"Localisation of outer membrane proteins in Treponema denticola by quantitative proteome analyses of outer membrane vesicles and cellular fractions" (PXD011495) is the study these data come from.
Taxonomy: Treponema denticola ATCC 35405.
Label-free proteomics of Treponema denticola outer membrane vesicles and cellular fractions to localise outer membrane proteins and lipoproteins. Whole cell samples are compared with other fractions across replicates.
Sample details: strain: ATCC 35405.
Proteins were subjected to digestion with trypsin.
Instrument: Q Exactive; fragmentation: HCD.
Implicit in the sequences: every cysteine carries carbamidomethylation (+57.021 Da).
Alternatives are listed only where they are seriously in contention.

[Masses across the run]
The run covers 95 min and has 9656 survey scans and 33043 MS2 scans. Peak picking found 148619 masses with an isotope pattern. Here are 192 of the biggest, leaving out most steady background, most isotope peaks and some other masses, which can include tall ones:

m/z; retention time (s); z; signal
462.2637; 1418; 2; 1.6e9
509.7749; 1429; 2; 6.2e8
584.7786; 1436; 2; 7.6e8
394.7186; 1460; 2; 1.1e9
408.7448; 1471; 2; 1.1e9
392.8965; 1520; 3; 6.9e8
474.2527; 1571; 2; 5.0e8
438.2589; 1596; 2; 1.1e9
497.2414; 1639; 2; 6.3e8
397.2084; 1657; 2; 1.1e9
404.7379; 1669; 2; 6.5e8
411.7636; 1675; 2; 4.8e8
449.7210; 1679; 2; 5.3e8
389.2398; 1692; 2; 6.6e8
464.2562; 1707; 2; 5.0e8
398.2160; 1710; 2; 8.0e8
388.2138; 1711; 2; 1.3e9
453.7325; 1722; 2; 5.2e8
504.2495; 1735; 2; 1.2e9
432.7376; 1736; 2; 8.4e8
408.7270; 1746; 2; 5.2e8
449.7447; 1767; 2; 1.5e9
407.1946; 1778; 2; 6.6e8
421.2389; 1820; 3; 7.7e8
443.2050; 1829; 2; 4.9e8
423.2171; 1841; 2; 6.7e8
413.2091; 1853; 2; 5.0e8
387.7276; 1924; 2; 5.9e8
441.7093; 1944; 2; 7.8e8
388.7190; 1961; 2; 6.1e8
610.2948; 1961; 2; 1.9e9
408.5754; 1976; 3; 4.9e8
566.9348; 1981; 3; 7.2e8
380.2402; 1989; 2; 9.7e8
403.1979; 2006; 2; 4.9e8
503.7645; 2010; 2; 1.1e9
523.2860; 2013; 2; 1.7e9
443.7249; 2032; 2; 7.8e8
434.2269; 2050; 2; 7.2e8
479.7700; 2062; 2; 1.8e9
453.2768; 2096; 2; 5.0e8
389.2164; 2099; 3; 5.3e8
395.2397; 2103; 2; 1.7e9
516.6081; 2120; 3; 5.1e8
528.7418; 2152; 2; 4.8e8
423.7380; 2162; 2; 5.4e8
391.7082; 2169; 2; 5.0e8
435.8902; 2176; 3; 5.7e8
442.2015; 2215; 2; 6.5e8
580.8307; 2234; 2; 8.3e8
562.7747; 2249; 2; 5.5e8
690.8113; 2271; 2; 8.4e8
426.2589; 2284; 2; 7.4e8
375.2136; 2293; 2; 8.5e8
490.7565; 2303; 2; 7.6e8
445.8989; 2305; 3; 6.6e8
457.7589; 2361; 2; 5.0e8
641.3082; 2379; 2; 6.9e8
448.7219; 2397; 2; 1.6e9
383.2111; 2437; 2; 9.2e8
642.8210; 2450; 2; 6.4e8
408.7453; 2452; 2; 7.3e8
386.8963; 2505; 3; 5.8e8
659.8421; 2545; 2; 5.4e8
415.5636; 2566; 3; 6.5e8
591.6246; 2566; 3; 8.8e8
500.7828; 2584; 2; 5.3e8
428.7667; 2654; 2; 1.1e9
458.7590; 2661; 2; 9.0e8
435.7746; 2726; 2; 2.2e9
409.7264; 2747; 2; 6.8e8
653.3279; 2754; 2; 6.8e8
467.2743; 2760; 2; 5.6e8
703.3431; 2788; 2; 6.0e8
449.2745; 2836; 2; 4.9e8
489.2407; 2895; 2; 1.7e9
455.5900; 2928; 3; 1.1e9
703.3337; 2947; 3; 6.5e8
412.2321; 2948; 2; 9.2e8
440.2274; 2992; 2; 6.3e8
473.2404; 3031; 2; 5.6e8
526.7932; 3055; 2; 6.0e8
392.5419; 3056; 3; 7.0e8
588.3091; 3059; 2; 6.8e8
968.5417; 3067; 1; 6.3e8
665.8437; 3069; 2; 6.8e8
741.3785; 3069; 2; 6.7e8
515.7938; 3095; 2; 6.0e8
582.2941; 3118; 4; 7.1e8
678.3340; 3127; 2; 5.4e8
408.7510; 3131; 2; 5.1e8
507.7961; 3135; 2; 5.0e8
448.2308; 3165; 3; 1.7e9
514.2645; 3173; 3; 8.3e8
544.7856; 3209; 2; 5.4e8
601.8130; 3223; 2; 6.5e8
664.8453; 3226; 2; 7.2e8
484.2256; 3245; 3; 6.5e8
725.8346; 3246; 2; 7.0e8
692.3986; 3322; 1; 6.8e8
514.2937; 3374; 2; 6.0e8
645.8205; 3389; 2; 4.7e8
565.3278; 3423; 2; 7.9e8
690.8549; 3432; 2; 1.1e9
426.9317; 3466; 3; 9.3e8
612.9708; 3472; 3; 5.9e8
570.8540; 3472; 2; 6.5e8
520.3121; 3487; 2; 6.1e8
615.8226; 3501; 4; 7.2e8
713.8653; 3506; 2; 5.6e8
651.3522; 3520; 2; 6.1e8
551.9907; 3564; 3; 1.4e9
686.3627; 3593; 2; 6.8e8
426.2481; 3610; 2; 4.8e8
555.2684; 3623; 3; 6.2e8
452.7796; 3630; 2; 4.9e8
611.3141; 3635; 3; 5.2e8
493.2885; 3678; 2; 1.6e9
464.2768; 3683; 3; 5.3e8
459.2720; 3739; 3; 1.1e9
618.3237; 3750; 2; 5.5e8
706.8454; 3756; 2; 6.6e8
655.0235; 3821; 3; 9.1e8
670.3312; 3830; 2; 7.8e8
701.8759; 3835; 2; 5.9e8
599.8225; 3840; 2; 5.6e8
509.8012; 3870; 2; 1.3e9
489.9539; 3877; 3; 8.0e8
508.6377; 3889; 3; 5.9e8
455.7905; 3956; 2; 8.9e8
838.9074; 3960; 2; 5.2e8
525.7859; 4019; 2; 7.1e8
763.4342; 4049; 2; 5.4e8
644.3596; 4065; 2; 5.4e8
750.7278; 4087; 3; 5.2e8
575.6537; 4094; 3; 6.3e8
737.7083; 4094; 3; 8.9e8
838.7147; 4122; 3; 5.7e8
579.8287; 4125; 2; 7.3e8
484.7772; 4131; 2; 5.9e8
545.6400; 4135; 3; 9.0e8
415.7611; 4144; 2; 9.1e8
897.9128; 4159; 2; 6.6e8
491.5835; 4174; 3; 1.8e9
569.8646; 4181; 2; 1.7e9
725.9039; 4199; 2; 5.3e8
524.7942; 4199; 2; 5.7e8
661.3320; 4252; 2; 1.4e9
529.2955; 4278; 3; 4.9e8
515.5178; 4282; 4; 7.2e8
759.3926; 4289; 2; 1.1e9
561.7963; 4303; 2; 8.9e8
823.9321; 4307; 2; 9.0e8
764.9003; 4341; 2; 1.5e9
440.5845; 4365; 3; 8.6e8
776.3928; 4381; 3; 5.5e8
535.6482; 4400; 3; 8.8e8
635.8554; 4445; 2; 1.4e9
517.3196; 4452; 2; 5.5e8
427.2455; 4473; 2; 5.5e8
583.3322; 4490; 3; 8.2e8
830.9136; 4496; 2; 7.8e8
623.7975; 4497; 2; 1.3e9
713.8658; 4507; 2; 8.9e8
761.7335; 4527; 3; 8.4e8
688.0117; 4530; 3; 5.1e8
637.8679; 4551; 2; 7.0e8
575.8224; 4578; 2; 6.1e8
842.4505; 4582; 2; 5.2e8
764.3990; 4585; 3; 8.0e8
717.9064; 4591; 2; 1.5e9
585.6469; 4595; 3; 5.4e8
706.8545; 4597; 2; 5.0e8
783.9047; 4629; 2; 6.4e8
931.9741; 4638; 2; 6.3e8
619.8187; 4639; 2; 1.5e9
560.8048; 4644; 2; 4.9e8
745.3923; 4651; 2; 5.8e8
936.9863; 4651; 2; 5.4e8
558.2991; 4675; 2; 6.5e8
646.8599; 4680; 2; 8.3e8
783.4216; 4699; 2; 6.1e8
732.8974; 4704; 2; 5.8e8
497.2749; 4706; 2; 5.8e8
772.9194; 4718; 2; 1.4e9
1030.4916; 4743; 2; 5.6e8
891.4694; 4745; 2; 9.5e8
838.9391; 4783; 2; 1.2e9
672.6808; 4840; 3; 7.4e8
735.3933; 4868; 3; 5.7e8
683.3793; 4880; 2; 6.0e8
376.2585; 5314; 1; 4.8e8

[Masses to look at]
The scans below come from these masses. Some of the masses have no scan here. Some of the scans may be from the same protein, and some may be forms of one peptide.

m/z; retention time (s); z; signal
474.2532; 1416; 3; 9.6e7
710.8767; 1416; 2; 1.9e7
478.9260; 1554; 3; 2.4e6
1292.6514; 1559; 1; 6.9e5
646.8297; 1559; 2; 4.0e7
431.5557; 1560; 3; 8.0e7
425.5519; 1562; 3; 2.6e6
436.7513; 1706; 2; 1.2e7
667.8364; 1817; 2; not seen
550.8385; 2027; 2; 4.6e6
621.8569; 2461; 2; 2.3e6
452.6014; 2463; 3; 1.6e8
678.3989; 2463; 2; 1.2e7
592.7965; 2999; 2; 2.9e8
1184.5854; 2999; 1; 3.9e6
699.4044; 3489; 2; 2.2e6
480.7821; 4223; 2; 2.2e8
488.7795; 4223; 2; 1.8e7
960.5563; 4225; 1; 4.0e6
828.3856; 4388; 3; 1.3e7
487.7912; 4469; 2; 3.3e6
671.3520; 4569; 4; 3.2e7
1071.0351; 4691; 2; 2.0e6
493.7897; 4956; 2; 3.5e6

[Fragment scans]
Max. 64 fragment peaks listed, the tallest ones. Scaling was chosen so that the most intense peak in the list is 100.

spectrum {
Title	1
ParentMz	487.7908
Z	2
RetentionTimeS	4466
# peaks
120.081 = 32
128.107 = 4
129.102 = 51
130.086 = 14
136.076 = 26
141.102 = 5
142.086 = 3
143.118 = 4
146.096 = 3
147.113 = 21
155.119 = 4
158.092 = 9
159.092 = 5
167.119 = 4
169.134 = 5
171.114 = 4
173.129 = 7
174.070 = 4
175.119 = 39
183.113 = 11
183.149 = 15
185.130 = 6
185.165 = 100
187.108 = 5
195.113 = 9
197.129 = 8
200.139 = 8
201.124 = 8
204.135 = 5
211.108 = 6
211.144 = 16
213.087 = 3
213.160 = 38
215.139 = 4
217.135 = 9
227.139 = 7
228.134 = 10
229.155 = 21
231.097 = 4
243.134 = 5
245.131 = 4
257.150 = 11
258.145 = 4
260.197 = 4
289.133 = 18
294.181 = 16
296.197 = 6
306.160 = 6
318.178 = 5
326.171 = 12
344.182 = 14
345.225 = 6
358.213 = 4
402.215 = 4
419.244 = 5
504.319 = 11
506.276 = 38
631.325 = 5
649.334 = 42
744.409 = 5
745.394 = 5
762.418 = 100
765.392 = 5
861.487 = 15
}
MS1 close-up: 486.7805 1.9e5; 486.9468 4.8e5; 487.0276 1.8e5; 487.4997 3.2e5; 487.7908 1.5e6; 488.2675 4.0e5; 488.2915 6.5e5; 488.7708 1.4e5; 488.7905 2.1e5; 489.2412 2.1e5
Ions assigned:
158.092 → y1-NH3
173.129 → internal-SL-CO
175.119 → y1
183.113 → internal-SL-H2O
185.165 → a2
201.124 → internal-SL
213.087 → internal-E[Methyl]S-H2O
213.160 → b2
229.155 → internal-LE[Methyl]-CO
231.097 → internal-E[Methyl]S
245.131 → y4-NH3^2+
257.150 → internal-LE[Methyl]
289.133 → y2-NH3
306.160 → y2
326.171 → internal-LE[Methyl]S-H2O
344.182 → internal-LE[Methyl]S
402.215 → y3-NH3
419.244 → y3
506.276 → y4
631.325 → y5-H2O
649.334 → y5
744.409 → y6-H2O
745.394 → y6-NH3
762.418 → y6
861.487 → y7
ID: LVLE[Methyl]SLMR
Match confidence: fairly confident
Could also be: none

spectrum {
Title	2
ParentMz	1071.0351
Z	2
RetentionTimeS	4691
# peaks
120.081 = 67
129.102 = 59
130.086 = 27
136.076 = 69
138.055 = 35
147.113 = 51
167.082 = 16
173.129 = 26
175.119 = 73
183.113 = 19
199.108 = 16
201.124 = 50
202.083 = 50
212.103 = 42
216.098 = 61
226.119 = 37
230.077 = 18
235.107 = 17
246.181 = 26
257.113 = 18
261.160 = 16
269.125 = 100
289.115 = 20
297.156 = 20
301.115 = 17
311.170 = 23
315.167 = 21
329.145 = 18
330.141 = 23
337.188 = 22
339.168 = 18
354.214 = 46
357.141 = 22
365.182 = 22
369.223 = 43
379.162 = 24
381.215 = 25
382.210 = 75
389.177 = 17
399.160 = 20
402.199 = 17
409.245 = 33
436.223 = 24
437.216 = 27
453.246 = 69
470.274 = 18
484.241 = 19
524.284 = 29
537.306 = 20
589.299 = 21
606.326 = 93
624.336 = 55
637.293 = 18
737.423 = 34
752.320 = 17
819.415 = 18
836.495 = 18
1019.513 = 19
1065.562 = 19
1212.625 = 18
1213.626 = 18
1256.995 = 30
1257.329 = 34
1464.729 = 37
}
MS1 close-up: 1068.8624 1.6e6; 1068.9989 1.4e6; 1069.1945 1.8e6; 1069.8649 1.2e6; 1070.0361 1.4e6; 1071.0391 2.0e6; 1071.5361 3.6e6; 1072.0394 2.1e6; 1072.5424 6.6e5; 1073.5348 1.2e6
Ions assigned:
120.081 → imm(F)
129.102 → y1-H2O
130.086 → y1-NH3
136.076 → imm(Y)
147.113 → y1
173.129 → a2
183.113 → b2-H2O
201.124 → b2
246.181 → y2
289.115 → internal-SNS
297.156 → b3-H2O
301.115 → internal-DNA
315.167 → b3
329.145 → internal-VDN
330.141 → internal-NSQ
379.162 → internal-SQY
402.199 → b4
409.245 → y3
524.284 → y9-H2O^2+
537.306 → y4
606.326 → y5-H2O
624.336 → y5
737.423 → y6
836.495 → y7
1065.562 → y9
1212.625 → y10
1213.626 → y10 13C
ID: ISNSQVDNAFNDVLSQYVK
Match confidence: confident
Could also be: none

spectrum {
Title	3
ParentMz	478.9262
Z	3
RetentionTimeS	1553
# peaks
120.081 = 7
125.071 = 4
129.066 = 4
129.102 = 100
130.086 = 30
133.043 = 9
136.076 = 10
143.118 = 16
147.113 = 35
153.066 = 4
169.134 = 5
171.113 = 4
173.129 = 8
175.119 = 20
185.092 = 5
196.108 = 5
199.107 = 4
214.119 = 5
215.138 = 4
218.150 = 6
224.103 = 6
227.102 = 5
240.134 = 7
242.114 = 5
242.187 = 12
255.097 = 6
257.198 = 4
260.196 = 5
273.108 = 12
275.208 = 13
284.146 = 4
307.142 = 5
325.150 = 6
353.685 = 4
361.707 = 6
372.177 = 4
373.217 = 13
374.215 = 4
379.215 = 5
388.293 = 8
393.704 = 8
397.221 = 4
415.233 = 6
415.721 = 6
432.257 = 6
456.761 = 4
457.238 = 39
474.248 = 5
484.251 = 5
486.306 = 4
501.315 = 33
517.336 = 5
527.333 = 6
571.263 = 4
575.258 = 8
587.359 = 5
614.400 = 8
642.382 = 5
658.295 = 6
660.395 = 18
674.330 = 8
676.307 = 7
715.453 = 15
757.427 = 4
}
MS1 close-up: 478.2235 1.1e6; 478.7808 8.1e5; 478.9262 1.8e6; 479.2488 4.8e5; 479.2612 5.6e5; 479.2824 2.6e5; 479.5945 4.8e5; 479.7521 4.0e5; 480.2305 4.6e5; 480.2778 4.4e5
Ions assigned:
120.081 → b2-H2O^2+
129.102 → y1-H2O
130.086 → y1-NH3
133.043 → imm(C(cam))
147.113 → y1
240.134 → b2-NH3
257.198 → y2-H2O
275.208 → y2
372.177 → internal-VE[Methyl]E
388.293 → y3
397.221 → b4-H2O
415.233 → b4
517.336 → y4
575.258 → b5
642.382 → y5-H2O
658.295 → b6-H2O
660.395 → y5
676.307 → b6
ID: KQTGCTVE[Methyl]ELKK
Match confidence: fairly confident
Could also be: KQTGCTVEE[Methyl]LKK - doubtful
Localization is not certain.

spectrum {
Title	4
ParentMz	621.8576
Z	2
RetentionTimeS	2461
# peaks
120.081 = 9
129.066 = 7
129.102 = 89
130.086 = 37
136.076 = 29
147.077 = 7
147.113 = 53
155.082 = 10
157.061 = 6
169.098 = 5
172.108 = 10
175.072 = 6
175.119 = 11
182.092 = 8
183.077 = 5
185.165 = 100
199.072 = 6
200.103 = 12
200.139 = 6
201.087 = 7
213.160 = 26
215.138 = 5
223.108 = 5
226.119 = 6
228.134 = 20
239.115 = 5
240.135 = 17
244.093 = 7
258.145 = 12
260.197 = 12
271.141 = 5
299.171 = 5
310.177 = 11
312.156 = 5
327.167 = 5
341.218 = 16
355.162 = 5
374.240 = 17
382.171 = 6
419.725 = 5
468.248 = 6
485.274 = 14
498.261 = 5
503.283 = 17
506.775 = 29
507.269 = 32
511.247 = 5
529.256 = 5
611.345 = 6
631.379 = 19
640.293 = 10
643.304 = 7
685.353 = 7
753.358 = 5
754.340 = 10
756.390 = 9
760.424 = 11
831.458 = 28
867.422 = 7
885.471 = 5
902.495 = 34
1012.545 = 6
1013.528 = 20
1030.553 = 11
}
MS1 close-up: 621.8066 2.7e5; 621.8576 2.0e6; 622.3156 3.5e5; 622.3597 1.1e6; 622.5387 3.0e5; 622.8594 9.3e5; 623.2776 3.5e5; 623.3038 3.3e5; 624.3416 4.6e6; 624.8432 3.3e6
Ions assigned:
129.102 → y1-H2O
130.086 → y1-NH3
147.113 → y1
172.108 → internal-QA-CO
183.077 → internal-AE-H2O
185.165 → a2
200.103 → internal-QA
200.139 → internal-VQ-CO
201.087 → internal-AE
213.160 → b2
228.134 → internal-VQ
240.135 → internal-EK-H2O
244.093 → internal-EN
258.145 → internal-EK
260.197 → y2
271.141 → internal-QAA
299.171 → internal-VQA
341.218 → b3
374.240 → y3
485.274 → y4-H2O
503.283 → y4
506.775 → y9-H2O^2+
507.269 → y9-NH3^2+
631.379 → y5
760.424 → y6
831.458 → y7
885.471 → y8-NH3
902.495 → y8
1012.545 → y9-H2O
1013.528 → y9-NH3
1030.553 → y9
ID: LVQAAEKENIK
Match confidence: confident
Could also be: none

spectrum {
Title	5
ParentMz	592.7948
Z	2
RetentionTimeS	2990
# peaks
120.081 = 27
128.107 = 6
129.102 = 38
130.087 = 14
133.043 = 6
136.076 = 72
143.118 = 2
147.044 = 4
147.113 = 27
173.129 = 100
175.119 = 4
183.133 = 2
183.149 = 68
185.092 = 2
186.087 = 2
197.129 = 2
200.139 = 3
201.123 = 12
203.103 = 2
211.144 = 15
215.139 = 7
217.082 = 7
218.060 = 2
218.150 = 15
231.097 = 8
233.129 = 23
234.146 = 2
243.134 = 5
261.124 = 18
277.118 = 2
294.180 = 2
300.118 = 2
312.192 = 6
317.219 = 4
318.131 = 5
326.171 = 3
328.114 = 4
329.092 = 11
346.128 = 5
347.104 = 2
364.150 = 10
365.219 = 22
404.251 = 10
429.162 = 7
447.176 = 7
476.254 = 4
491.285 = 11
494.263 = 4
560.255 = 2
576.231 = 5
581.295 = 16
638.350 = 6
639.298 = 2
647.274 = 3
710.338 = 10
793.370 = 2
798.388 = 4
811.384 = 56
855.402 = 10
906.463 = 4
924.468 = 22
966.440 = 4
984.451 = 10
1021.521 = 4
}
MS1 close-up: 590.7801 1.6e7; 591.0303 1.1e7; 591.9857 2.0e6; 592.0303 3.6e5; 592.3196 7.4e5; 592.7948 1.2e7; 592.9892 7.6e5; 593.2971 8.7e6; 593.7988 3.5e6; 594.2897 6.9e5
Ions assigned:
120.081 → imm(F)
129.102 → y1-H2O
130.087 → y1-NH3
136.076 → imm(Y)
147.113 → y1
183.149 → internal-PI-CO
197.129 → internal-IT-H2O
200.139 → y2-H2O
201.123 → y2-NH3
203.103 → internal-TE-CO
211.144 → internal-PI
215.139 → internal-IT
217.082 → internal-ES
218.150 → y2
231.097 → internal-TE
233.129 → a2
261.124 → b2
277.118 → internal-EF
294.180 → internal-PIT-H2O
300.118 → internal-TES-H2O
312.192 → internal-PIT
318.131 → internal-TES
364.150 → internal-SEF
365.219 → y3
447.176 → internal-TESE
476.254 → y4-H2O
494.263 → y4
581.295 → y5
710.338 → y6
793.370 → y7-H2O
811.384 → y7
906.463 → y8-H2O
924.468 → y8
1021.521 → y9
ID: YPITESEFAK
Match confidence: confident
Could also be: none

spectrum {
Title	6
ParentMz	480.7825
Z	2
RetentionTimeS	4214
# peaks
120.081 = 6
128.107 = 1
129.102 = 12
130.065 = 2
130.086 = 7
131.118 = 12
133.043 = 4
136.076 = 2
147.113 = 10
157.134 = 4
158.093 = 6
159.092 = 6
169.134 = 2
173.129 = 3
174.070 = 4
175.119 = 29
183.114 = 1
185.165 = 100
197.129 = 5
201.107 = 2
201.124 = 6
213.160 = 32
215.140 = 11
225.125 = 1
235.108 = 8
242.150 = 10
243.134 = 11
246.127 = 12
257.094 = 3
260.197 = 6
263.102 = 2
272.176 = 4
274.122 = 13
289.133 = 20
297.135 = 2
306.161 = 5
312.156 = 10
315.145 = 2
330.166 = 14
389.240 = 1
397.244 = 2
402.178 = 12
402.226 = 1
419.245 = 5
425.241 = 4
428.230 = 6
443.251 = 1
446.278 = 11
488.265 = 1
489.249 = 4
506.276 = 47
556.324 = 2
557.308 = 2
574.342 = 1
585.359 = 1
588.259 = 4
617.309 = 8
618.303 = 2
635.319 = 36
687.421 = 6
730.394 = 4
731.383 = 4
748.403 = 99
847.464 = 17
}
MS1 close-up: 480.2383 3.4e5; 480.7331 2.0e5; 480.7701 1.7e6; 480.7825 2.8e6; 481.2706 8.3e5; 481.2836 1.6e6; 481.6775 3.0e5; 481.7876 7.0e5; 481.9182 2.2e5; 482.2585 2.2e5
Compared with scan 1, the neutral mass is about 14.02 Da lighter. Recurring here: that scan's b2, y1, y2, y3 and y4. Shifted by that mass: scan 1's y5 to 635.319, y6 to 748.403, y7 to 847.464.
Ions assigned:
158.093 → y1-NH3
173.129 → internal-SL-CO
175.119 → y1
183.114 → internal-SL-H2O
185.165 → a2
201.124 → internal-SL
213.160 → b2
215.140 → internal-LE-CO
225.125 → internal-LE-H2O
243.134 → internal-LE
289.133 → y2-NH3
306.161 → y2
312.156 → internal-LES-H2O
330.166 → internal-LES
419.245 → y3
443.251 → internal-LESL
488.265 → y4-H2O
489.249 → y4-NH3
506.276 → y4
617.309 → y5-H2O
635.319 → y5
730.394 → y6-H2O
731.383 → y6-NH3
748.403 → y6
847.464 → y7
ID: LVLESLMR
Match confidence: confident
Could also be: none

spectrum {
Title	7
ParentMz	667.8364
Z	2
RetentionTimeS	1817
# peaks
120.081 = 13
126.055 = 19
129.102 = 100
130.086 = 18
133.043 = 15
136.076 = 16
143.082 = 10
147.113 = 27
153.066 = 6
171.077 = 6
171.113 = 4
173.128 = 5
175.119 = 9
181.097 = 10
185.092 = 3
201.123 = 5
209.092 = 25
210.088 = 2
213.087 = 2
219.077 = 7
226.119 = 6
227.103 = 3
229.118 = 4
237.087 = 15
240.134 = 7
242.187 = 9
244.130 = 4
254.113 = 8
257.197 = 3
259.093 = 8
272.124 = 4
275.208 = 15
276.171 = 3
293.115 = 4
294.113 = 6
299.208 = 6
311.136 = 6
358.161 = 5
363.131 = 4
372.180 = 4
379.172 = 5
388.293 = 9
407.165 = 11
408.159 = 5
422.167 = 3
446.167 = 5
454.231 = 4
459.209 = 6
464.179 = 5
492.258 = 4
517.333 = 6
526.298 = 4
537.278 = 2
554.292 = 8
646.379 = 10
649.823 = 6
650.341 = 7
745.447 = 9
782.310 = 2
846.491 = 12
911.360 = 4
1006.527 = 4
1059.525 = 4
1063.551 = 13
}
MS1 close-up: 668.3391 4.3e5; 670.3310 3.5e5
Against scan 3, this peptide measures about 100.10 Da lighter. Recurring here: that scan's y1, y2, y3 and y4.
Ions assigned:
129.102 → y1-H2O
130.086 → y1-NH3
133.043 → imm(C(cam))
143.082 → a1
147.113 → y1
171.077 → b1
244.130 → a2
254.113 → b2-H2O
257.197 → y2-H2O
272.124 → b2
275.208 → y2
311.136 → b3-H2O
358.161 → internal-VEE
372.180 → internal-EEL
388.293 → y3
459.209 → internal-TVEE
517.333 → y4
646.379 → y5
745.447 → y6
846.491 → y7
1006.527 → y8
1063.551 → y9
ID: [Acetyl]-QTGCTVEELKK
Match confidence: fairly confident
Could also be: none

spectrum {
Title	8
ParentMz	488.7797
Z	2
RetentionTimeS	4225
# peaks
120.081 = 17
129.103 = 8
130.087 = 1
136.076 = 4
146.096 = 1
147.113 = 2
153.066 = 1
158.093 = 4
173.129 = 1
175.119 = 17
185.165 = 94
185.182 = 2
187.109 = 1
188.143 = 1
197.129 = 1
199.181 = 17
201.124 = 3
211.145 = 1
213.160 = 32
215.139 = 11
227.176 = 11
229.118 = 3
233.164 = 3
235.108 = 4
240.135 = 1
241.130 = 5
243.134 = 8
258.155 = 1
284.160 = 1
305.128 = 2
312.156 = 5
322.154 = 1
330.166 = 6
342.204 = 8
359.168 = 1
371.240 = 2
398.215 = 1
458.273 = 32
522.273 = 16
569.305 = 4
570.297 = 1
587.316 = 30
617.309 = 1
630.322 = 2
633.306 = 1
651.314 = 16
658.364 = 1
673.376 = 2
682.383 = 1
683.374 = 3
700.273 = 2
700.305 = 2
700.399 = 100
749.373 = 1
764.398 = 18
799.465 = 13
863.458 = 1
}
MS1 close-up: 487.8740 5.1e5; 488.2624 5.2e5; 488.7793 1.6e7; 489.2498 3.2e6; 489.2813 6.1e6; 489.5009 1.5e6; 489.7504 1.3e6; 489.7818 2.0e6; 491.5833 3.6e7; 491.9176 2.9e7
Relative to scan 6, this peptide measures about 15.99 Da heavier. The peaks in common include that scan's b2 and y1. Shifted by that mass: that scan's y2 to 322.154, y4 to 522.273, y5 to 651.314, y6 to 764.398.
Ions assigned:
158.093 → y1-NH3
175.119 → y1
185.165 → a2
213.160 → b2
258.155 → y2-CH4SO
305.128 → y2-NH3
312.156 → internal-LES-H2O
322.154 → y2
330.166 → internal-LES
342.204 → internal-VLE
371.240 → y3-CH4SO
458.273 → y4-CH4SO
522.273 → y4
587.316 → y5-CH4SO
633.306 → y5-H2O
651.314 → y5
700.399 → y6-CH4SO
764.398 → y6
799.465 → y7-CH4SO
ID: LVLESLM[Oxidation]R
Match confidence: confident
Could also be: none

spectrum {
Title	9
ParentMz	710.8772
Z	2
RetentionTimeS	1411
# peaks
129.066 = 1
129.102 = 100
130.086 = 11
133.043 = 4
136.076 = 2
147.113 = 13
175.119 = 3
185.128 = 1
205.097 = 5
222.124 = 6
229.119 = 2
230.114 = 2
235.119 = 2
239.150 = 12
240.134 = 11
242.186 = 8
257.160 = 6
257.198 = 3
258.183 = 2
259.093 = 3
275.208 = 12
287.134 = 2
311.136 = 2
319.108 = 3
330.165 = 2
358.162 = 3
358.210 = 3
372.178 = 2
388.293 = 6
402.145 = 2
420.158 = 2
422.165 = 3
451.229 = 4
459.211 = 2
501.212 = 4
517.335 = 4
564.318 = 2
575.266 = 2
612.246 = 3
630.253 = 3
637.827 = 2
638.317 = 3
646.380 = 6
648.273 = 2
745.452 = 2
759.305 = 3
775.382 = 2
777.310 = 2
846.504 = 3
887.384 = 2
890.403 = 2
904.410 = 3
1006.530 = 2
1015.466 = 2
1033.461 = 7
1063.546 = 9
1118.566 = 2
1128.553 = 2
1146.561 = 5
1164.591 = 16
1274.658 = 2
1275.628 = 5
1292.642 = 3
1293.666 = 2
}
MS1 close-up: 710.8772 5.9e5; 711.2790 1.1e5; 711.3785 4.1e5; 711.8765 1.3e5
Against scan 3, the neutral mass is about 14.02 Da lighter. Shared peaks include that scan's b5, y1, y2, y3 and y4. Shifted by that mass: scan 3's y5 to 646.380.
Ions assigned:
129.102 → y1-H2O
130.086 → y1-NH3
133.043 → imm(C(cam))
147.113 → y1
229.119 → internal-VE
230.114 → internal-QT
239.150 → b2-H2O
240.134 → b2-NH3
242.186 → internal-LK
257.160 → b2
257.198 → y2-H2O
258.183 → y2-NH3
259.093 → internal-EE
275.208 → y2
287.134 → internal-QTG
319.108 → internal-TGC
330.165 → internal-TVE
358.162 → internal-VEE
358.210 → b3
372.178 → internal-EEL
388.293 → y3
420.158 → internal-TGCT
459.211 → internal-TVEE
517.335 → y4
575.266 → b5
637.827 → b11^2+
638.317 → y11-NH3^2+
646.380 → y5
745.452 → y6
775.382 → b7
846.504 → y7
887.384 → b8-NH3
904.410 → b8
1006.530 → y8
1015.466 → b9-H2O
1033.461 → b9
1063.546 → y9
1128.553 → b10-H2O
1146.561 → b10
1164.591 → y10
1274.658 → b11
1275.628 → y11-NH3
1292.642 → y11
ID: KQTGCTVEELKK
Match confidence: confident
Could also be: none

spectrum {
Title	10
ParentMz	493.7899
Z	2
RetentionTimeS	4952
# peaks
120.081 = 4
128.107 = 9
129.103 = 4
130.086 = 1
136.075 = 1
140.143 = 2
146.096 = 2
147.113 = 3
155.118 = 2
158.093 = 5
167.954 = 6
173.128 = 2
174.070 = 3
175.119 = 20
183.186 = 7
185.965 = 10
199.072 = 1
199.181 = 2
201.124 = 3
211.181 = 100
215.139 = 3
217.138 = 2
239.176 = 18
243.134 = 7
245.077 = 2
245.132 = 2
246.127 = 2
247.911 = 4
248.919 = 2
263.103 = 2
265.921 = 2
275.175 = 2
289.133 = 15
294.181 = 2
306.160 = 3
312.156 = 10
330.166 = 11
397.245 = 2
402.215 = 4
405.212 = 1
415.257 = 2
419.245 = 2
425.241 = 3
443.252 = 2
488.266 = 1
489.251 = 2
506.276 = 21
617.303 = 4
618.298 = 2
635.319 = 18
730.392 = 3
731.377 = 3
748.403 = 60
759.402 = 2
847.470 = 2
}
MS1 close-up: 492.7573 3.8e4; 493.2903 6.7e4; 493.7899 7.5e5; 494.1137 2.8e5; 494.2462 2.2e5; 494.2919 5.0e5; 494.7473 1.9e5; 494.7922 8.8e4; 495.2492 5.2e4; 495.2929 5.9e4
Relative to scan 6, the neutral mass is about 26.01 Da heavier. Shared peaks include scan 6's y1, y2, y3, y4, y5, y6 and y7. Moved by the same mass: scan 6's b2 to 239.176.
Ions assigned:
158.093 → y1-NH3
173.128 → internal-SL-CO
175.119 → y1
201.124 → internal-SL
211.181 → a2
215.139 → internal-LE-CO
239.176 → b2
243.134 → internal-LE
245.132 → y4-NH3^2+
289.133 → y2-NH3
306.160 → y2
312.156 → internal-LES-H2O
330.166 → internal-LES
402.215 → y3-NH3
419.245 → y3
443.252 → internal-LESL
488.266 → y4-H2O
489.251 → y4-NH3
506.276 → y4
617.303 → y5-H2O
618.298 → y5-NH3
635.319 → y5
730.392 → y6-H2O
731.377 → y6-NH3
748.403 → y6
847.470 → y7
ID: [Delta:H(2)C(2)]-LVLESLMR
Match confidence: fairly confident
Could also be: none

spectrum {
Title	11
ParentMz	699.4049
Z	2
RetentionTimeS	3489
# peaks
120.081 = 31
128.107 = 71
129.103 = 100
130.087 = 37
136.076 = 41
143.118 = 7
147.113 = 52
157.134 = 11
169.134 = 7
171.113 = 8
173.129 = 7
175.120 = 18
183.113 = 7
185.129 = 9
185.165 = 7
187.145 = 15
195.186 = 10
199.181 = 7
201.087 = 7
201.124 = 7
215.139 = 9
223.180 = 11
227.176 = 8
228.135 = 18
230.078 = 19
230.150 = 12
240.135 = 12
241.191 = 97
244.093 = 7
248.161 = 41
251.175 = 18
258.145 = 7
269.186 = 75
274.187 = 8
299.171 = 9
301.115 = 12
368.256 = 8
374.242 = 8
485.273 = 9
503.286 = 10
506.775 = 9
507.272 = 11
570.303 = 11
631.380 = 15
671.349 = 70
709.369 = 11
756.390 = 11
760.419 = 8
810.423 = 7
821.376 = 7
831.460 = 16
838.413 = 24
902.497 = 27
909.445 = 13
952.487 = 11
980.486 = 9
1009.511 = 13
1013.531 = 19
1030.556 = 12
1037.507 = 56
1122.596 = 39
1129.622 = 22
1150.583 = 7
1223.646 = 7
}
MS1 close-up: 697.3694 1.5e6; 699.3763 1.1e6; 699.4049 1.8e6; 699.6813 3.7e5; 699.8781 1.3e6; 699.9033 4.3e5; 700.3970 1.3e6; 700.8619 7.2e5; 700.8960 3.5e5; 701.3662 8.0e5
Compared with scan 4, this peptide measures about 155.09 Da heavier. The peaks in common include scan 4's y1, y3, y4, y5, y6, y7, y8 and y9. Moved by the same mass: scan 4's b2 to 368.256 (b3 here).
Ions assigned:
128.107 → a1
129.103 → y1-H2O
130.087 → y1-NH3
147.113 → y1
201.087 → internal-AE
228.135 → internal-VQ
230.150 → internal-EK-CO
240.135 → internal-EK-H2O
241.191 → a2
244.093 → internal-EN
251.175 → b2-H2O
258.145 → internal-EK
269.186 → b2
299.171 → internal-VQA
368.256 → b3
374.242 → y3
485.273 → y4-H2O
503.286 → y4
506.775 → y9-H2O^2+
507.272 → y9-NH3^2+
631.380 → y5
760.419 → y6
831.460 → y7
902.497 → y8
1013.531 → y9-NH3
1030.556 → y9
1129.622 → y10
ID: [Acetyl]-LLVQAAEKENIK
Match confidence: leaning
Could also be: none

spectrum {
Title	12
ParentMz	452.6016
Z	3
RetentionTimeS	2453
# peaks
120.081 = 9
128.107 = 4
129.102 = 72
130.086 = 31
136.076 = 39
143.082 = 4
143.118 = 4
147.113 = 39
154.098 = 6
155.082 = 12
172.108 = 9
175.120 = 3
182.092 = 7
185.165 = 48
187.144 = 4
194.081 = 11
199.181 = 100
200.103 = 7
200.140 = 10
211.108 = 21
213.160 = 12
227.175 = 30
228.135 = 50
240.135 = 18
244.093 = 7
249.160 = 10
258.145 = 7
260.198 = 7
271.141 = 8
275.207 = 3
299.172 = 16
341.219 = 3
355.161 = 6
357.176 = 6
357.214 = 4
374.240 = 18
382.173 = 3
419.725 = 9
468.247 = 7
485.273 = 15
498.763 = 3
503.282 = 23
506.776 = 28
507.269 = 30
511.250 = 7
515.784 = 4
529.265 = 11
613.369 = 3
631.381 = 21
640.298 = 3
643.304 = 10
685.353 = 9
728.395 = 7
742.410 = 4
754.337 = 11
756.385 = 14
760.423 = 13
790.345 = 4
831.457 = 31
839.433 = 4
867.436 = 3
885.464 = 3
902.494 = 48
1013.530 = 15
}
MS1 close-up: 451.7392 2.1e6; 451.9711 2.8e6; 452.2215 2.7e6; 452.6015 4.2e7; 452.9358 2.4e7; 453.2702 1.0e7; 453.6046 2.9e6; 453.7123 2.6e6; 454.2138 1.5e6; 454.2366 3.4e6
Relative to scan 4, this peptide measures about 113.08 Da heavier. Recurring here: that scan's y1, y2, y3, y4, y5, y6, y7 and y8.
Ions assigned:
129.102 → y1-H2O
130.086 → y1-NH3
143.082 → internal-AA
147.113 → y1
172.108 → internal-QA-CO
185.165 → internal-LV-CO
199.181 → a2
200.103 → internal-QA
200.140 → internal-VQ-CO
213.160 → internal-LV
227.175 → b2
228.135 → internal-VQ
240.135 → internal-EK-H2O
244.093 → internal-EN
258.145 → internal-EK
260.198 → y2
271.141 → internal-QAA
299.172 → internal-VQA
341.219 → internal-LVQ
357.176 → internal-ENI
357.214 → y3-NH3
374.240 → y3
485.273 → y4-H2O
503.282 → y4
506.776 → y9-H2O^2+
507.269 → y9-NH3^2+
515.784 → y9^2+
613.369 → y5-H2O
631.381 → y5
742.410 → y6-H2O
760.423 → y6
831.457 → y7
885.464 → y8-NH3
902.494 → y8
1013.530 → y9-NH3
ID: LLVQAAEKENIK
Match confidence: confident
Could also be: none

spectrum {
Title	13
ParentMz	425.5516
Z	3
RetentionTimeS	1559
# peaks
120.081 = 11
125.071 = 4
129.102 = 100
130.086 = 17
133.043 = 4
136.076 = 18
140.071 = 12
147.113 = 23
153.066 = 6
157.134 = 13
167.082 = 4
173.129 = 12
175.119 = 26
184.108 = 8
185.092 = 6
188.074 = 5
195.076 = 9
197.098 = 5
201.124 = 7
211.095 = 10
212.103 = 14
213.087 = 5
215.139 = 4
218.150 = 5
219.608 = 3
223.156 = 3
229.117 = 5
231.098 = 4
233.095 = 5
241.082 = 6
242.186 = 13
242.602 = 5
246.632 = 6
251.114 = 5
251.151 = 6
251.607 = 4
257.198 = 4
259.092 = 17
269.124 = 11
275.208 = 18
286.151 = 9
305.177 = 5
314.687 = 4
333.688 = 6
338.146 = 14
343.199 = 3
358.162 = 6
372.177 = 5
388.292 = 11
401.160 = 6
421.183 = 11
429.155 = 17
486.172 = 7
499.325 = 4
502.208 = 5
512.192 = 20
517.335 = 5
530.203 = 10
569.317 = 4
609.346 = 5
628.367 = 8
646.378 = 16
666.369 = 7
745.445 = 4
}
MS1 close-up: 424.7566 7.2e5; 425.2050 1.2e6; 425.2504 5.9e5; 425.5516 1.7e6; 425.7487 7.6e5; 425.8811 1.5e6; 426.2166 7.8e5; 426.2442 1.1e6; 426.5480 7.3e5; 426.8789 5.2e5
Relative to scan 7, this peptide measures about 60.03 Da lighter. The peaks in common include that scan's y1, y2, y3, y4, y5 and y6. Shifted by that mass: that scan's b2 to 212.103.
Ions assigned:
129.102 → y1-H2O
130.086 → y1-NH3
133.043 → imm(C(cam))
147.113 → y1
184.108 → a2
195.076 → b2-NH3
212.103 → b2
251.114 → b3-H2O
257.198 → y2-H2O
269.124 → b3
275.208 → y2
314.687 → y5-H2O^2+
358.162 → internal-VEE
372.177 → internal-EEL
388.292 → y3
401.160 → a4
429.155 → b4
499.325 → y4-H2O
502.208 → a5
512.192 → b5-H2O
517.335 → y4
530.203 → b5
628.367 → y5-H2O
646.378 → y5
745.445 → y6
ID: QT[Dehydrated]GCTVEELKK
Match confidence: tentative
Could also be: QTGCT[Dehydrated]VEELKK - doubtful
Localization is not certain.

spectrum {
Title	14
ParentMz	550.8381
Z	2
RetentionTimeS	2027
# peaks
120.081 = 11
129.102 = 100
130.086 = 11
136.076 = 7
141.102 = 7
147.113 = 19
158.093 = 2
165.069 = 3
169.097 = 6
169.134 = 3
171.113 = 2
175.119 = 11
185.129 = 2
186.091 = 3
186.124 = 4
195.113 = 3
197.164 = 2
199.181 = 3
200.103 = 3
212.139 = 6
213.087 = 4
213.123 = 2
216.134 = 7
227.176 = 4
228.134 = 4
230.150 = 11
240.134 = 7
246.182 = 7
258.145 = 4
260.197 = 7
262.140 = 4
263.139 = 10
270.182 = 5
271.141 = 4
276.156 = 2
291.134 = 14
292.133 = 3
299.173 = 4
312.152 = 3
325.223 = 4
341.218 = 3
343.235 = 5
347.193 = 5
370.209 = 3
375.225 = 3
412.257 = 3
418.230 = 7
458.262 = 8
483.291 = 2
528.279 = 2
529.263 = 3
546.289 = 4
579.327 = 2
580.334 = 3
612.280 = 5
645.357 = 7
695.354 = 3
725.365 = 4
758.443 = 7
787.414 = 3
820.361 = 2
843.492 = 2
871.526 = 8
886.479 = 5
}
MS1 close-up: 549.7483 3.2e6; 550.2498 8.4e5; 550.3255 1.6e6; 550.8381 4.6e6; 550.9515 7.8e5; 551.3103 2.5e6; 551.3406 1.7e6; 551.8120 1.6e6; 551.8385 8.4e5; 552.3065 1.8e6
Ions assigned:
129.102 → y1-H2O
130.086 → y1-NH3
147.113 → y1
212.139 → b2-H2O
213.123 → b2-NH3
230.150 → b2
258.145 → y2-H2O
271.141 → internal-QAA
276.156 → y2
299.173 → internal-VQA
325.223 → b3-H2O
341.218 → internal-LVQ
343.235 → b3
347.193 → y3
370.209 → internal-VQAA
412.257 → internal-LVQA
418.230 → y4
528.279 → y5-H2O
529.263 → y5-NH3
546.289 → y5
645.357 → y6
758.443 → y7
871.526 → y8
ID: TKLLVQAAEK
Match confidence: confident
Could also be: none

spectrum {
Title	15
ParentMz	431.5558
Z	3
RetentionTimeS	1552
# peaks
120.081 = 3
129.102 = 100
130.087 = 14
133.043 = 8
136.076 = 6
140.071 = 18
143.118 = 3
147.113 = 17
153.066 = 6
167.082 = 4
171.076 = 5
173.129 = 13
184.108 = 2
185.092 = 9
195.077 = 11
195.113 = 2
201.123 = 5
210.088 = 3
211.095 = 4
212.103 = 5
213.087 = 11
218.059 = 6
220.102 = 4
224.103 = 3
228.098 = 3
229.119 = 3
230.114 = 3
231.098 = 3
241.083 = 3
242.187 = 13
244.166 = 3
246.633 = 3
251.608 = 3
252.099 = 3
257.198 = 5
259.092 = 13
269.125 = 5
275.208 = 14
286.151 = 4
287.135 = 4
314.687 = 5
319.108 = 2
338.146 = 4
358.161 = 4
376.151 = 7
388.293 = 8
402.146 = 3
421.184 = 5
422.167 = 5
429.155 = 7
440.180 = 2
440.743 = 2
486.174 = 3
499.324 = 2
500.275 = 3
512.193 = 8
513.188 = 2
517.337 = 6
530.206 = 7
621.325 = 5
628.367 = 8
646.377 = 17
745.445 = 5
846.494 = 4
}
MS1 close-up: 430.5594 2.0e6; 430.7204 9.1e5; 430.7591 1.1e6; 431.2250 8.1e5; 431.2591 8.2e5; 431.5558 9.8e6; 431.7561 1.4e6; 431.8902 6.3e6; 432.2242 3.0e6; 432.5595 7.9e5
Compared with scan 7, the neutral mass is about 42.01 Da lighter. Shared peaks include scan 7's y1, y2, y3, y4, y5, y6 and y7. Moved by the same mass: scan 7's b2 to 230.114.
Ions assigned:
129.102 → y1-H2O
130.087 → y1-NH3
133.043 → imm(C(cam))
147.113 → y1
212.103 → b2-H2O
213.087 → b2-NH3
230.114 → b2
257.198 → y2-H2O
269.125 → b3-H2O
275.208 → y2
287.135 → b3
314.687 → y5-H2O^2+
319.108 → internal-TGC
358.161 → internal-VEE
388.293 → y3
429.155 → b4-H2O
499.324 → y4-H2O
500.275 → internal-EELK
517.337 → y4
530.206 → b5-H2O
628.367 → y5-H2O
646.377 → y5
745.445 → y6
846.494 → y7
ID: QTGCTVEELKK
Match confidence: confident
Could also be: none

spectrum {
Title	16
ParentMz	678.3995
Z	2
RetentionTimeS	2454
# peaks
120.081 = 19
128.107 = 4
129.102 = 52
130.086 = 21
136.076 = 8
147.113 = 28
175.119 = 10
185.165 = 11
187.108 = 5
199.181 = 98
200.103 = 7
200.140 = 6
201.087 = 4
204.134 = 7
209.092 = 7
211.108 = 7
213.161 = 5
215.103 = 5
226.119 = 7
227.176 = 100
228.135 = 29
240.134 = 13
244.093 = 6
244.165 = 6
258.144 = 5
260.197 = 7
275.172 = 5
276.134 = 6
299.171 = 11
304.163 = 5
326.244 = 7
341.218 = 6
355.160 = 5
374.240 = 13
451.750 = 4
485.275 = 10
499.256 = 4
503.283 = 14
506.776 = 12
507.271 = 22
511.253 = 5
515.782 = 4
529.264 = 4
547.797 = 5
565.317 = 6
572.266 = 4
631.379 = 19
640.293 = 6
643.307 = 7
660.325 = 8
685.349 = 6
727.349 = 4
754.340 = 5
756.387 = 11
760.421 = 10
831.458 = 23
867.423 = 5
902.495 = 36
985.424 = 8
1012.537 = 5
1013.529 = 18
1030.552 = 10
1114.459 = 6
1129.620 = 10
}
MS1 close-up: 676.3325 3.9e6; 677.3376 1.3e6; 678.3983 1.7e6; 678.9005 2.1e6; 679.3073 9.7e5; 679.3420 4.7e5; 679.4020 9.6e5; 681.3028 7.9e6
The same neutral mass as scan 12, at another charge and at about the same time. Recurring here: that scan's y2, y3, y4, y5, y6, y7, y8 and y9^2+.
Ions assigned:
129.102 → y1-H2O
130.086 → y1-NH3
147.113 → y1
185.165 → internal-LV-CO
199.181 → a2
200.103 → internal-QA
200.140 → internal-VQ-CO
201.087 → internal-AE
213.161 → internal-LV
227.176 → b2
228.135 → internal-VQ
240.134 → internal-EK-H2O
244.093 → internal-EN
258.144 → internal-EK
260.197 → y2
299.171 → internal-VQA
326.244 → b3
341.218 → internal-LVQ
374.240 → y3
451.750 → y8^2+
485.275 → y4-H2O
503.283 → y4
506.776 → y9-H2O^2+
507.271 → y9-NH3^2+
515.782 → y9^2+
565.317 → y10^2+
631.379 → y5
760.421 → y6
831.458 → y7
902.495 → y8
1012.537 → y9-H2O
1013.529 → y9-NH3
1030.552 → y9
1129.620 → y10
ID: LLVQAAEKENIK
Match confidence: confident
Could also be: none

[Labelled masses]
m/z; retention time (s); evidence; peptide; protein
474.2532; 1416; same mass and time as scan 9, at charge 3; KQTGCTVEELKK; peptidylprolyl isomerase (Q73M52)
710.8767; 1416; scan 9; KQTGCTVEELKK; peptidylprolyl isomerase (Q73M52)
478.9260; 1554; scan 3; KQTGCTVE[Methyl]ELKK (site uncertain); peptidylprolyl isomerase (Q73M52)
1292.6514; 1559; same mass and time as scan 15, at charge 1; QTGCTVEELKK; peptidylprolyl isomerase (Q73M52)
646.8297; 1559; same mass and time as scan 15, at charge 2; QTGCTVEELKK; peptidylprolyl isomerase (Q73M52)
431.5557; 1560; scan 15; QTGCTVEELKK; peptidylprolyl isomerase (Q73M52)
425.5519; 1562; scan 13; QT[Dehydrated]GCTVEELKK (site uncertain); peptidylprolyl isomerase (Q73M52)
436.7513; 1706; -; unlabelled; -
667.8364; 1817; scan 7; [Acetyl]-QTGCTVEELKK; peptidylprolyl isomerase (Q73M52)
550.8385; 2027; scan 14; TKLLVQAAEK; peptidylprolyl isomerase (Q73M52)
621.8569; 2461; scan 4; LVQAAEKENIK; peptidylprolyl isomerase (Q73M52)
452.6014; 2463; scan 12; LLVQAAEKENIK; peptidylprolyl isomerase (Q73M52)
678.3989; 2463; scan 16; LLVQAAEKENIK; peptidylprolyl isomerase (Q73M52)
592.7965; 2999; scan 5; YPITESEFAK; peptidylprolyl isomerase (Q73M52)
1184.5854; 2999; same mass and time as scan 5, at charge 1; YPITESEFAK; peptidylprolyl isomerase (Q73M52)
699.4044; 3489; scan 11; [Acetyl]-LLVQAAEKENIK (uncertain); peptidylprolyl isomerase (Q73M52), if the peptide is right
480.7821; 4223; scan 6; LVLESLMR; peptidylprolyl isomerase (Q73M52)
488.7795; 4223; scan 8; LVLESLM[Oxidation]R; peptidylprolyl isomerase (Q73M52)
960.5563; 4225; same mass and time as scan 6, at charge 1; LVLESLMR; peptidylprolyl isomerase (Q73M52)
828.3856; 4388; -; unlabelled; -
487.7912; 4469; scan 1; LVLE[Methyl]SLMR; peptidylprolyl isomerase (Q73M52)
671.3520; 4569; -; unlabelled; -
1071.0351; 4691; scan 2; ISNSQVDNAFNDVLSQYVK; peptidylprolyl isomerase (Q73M52)
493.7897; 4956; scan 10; [Delta:H(2)C(2)]-LVLESLMR; peptidylprolyl isomerase (Q73M52)

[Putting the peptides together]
- Scans 1, 2, 3, 4, 5, 6, 7, 8, 9, 10, 12, 13, 14, 15 and 16: 8 peptides of peptidylprolyl isomerase (TDE_1658, Q73M52). These scans cover residues 65-115 and 131-142 of its 358 residues. Scan 11 may belong here too.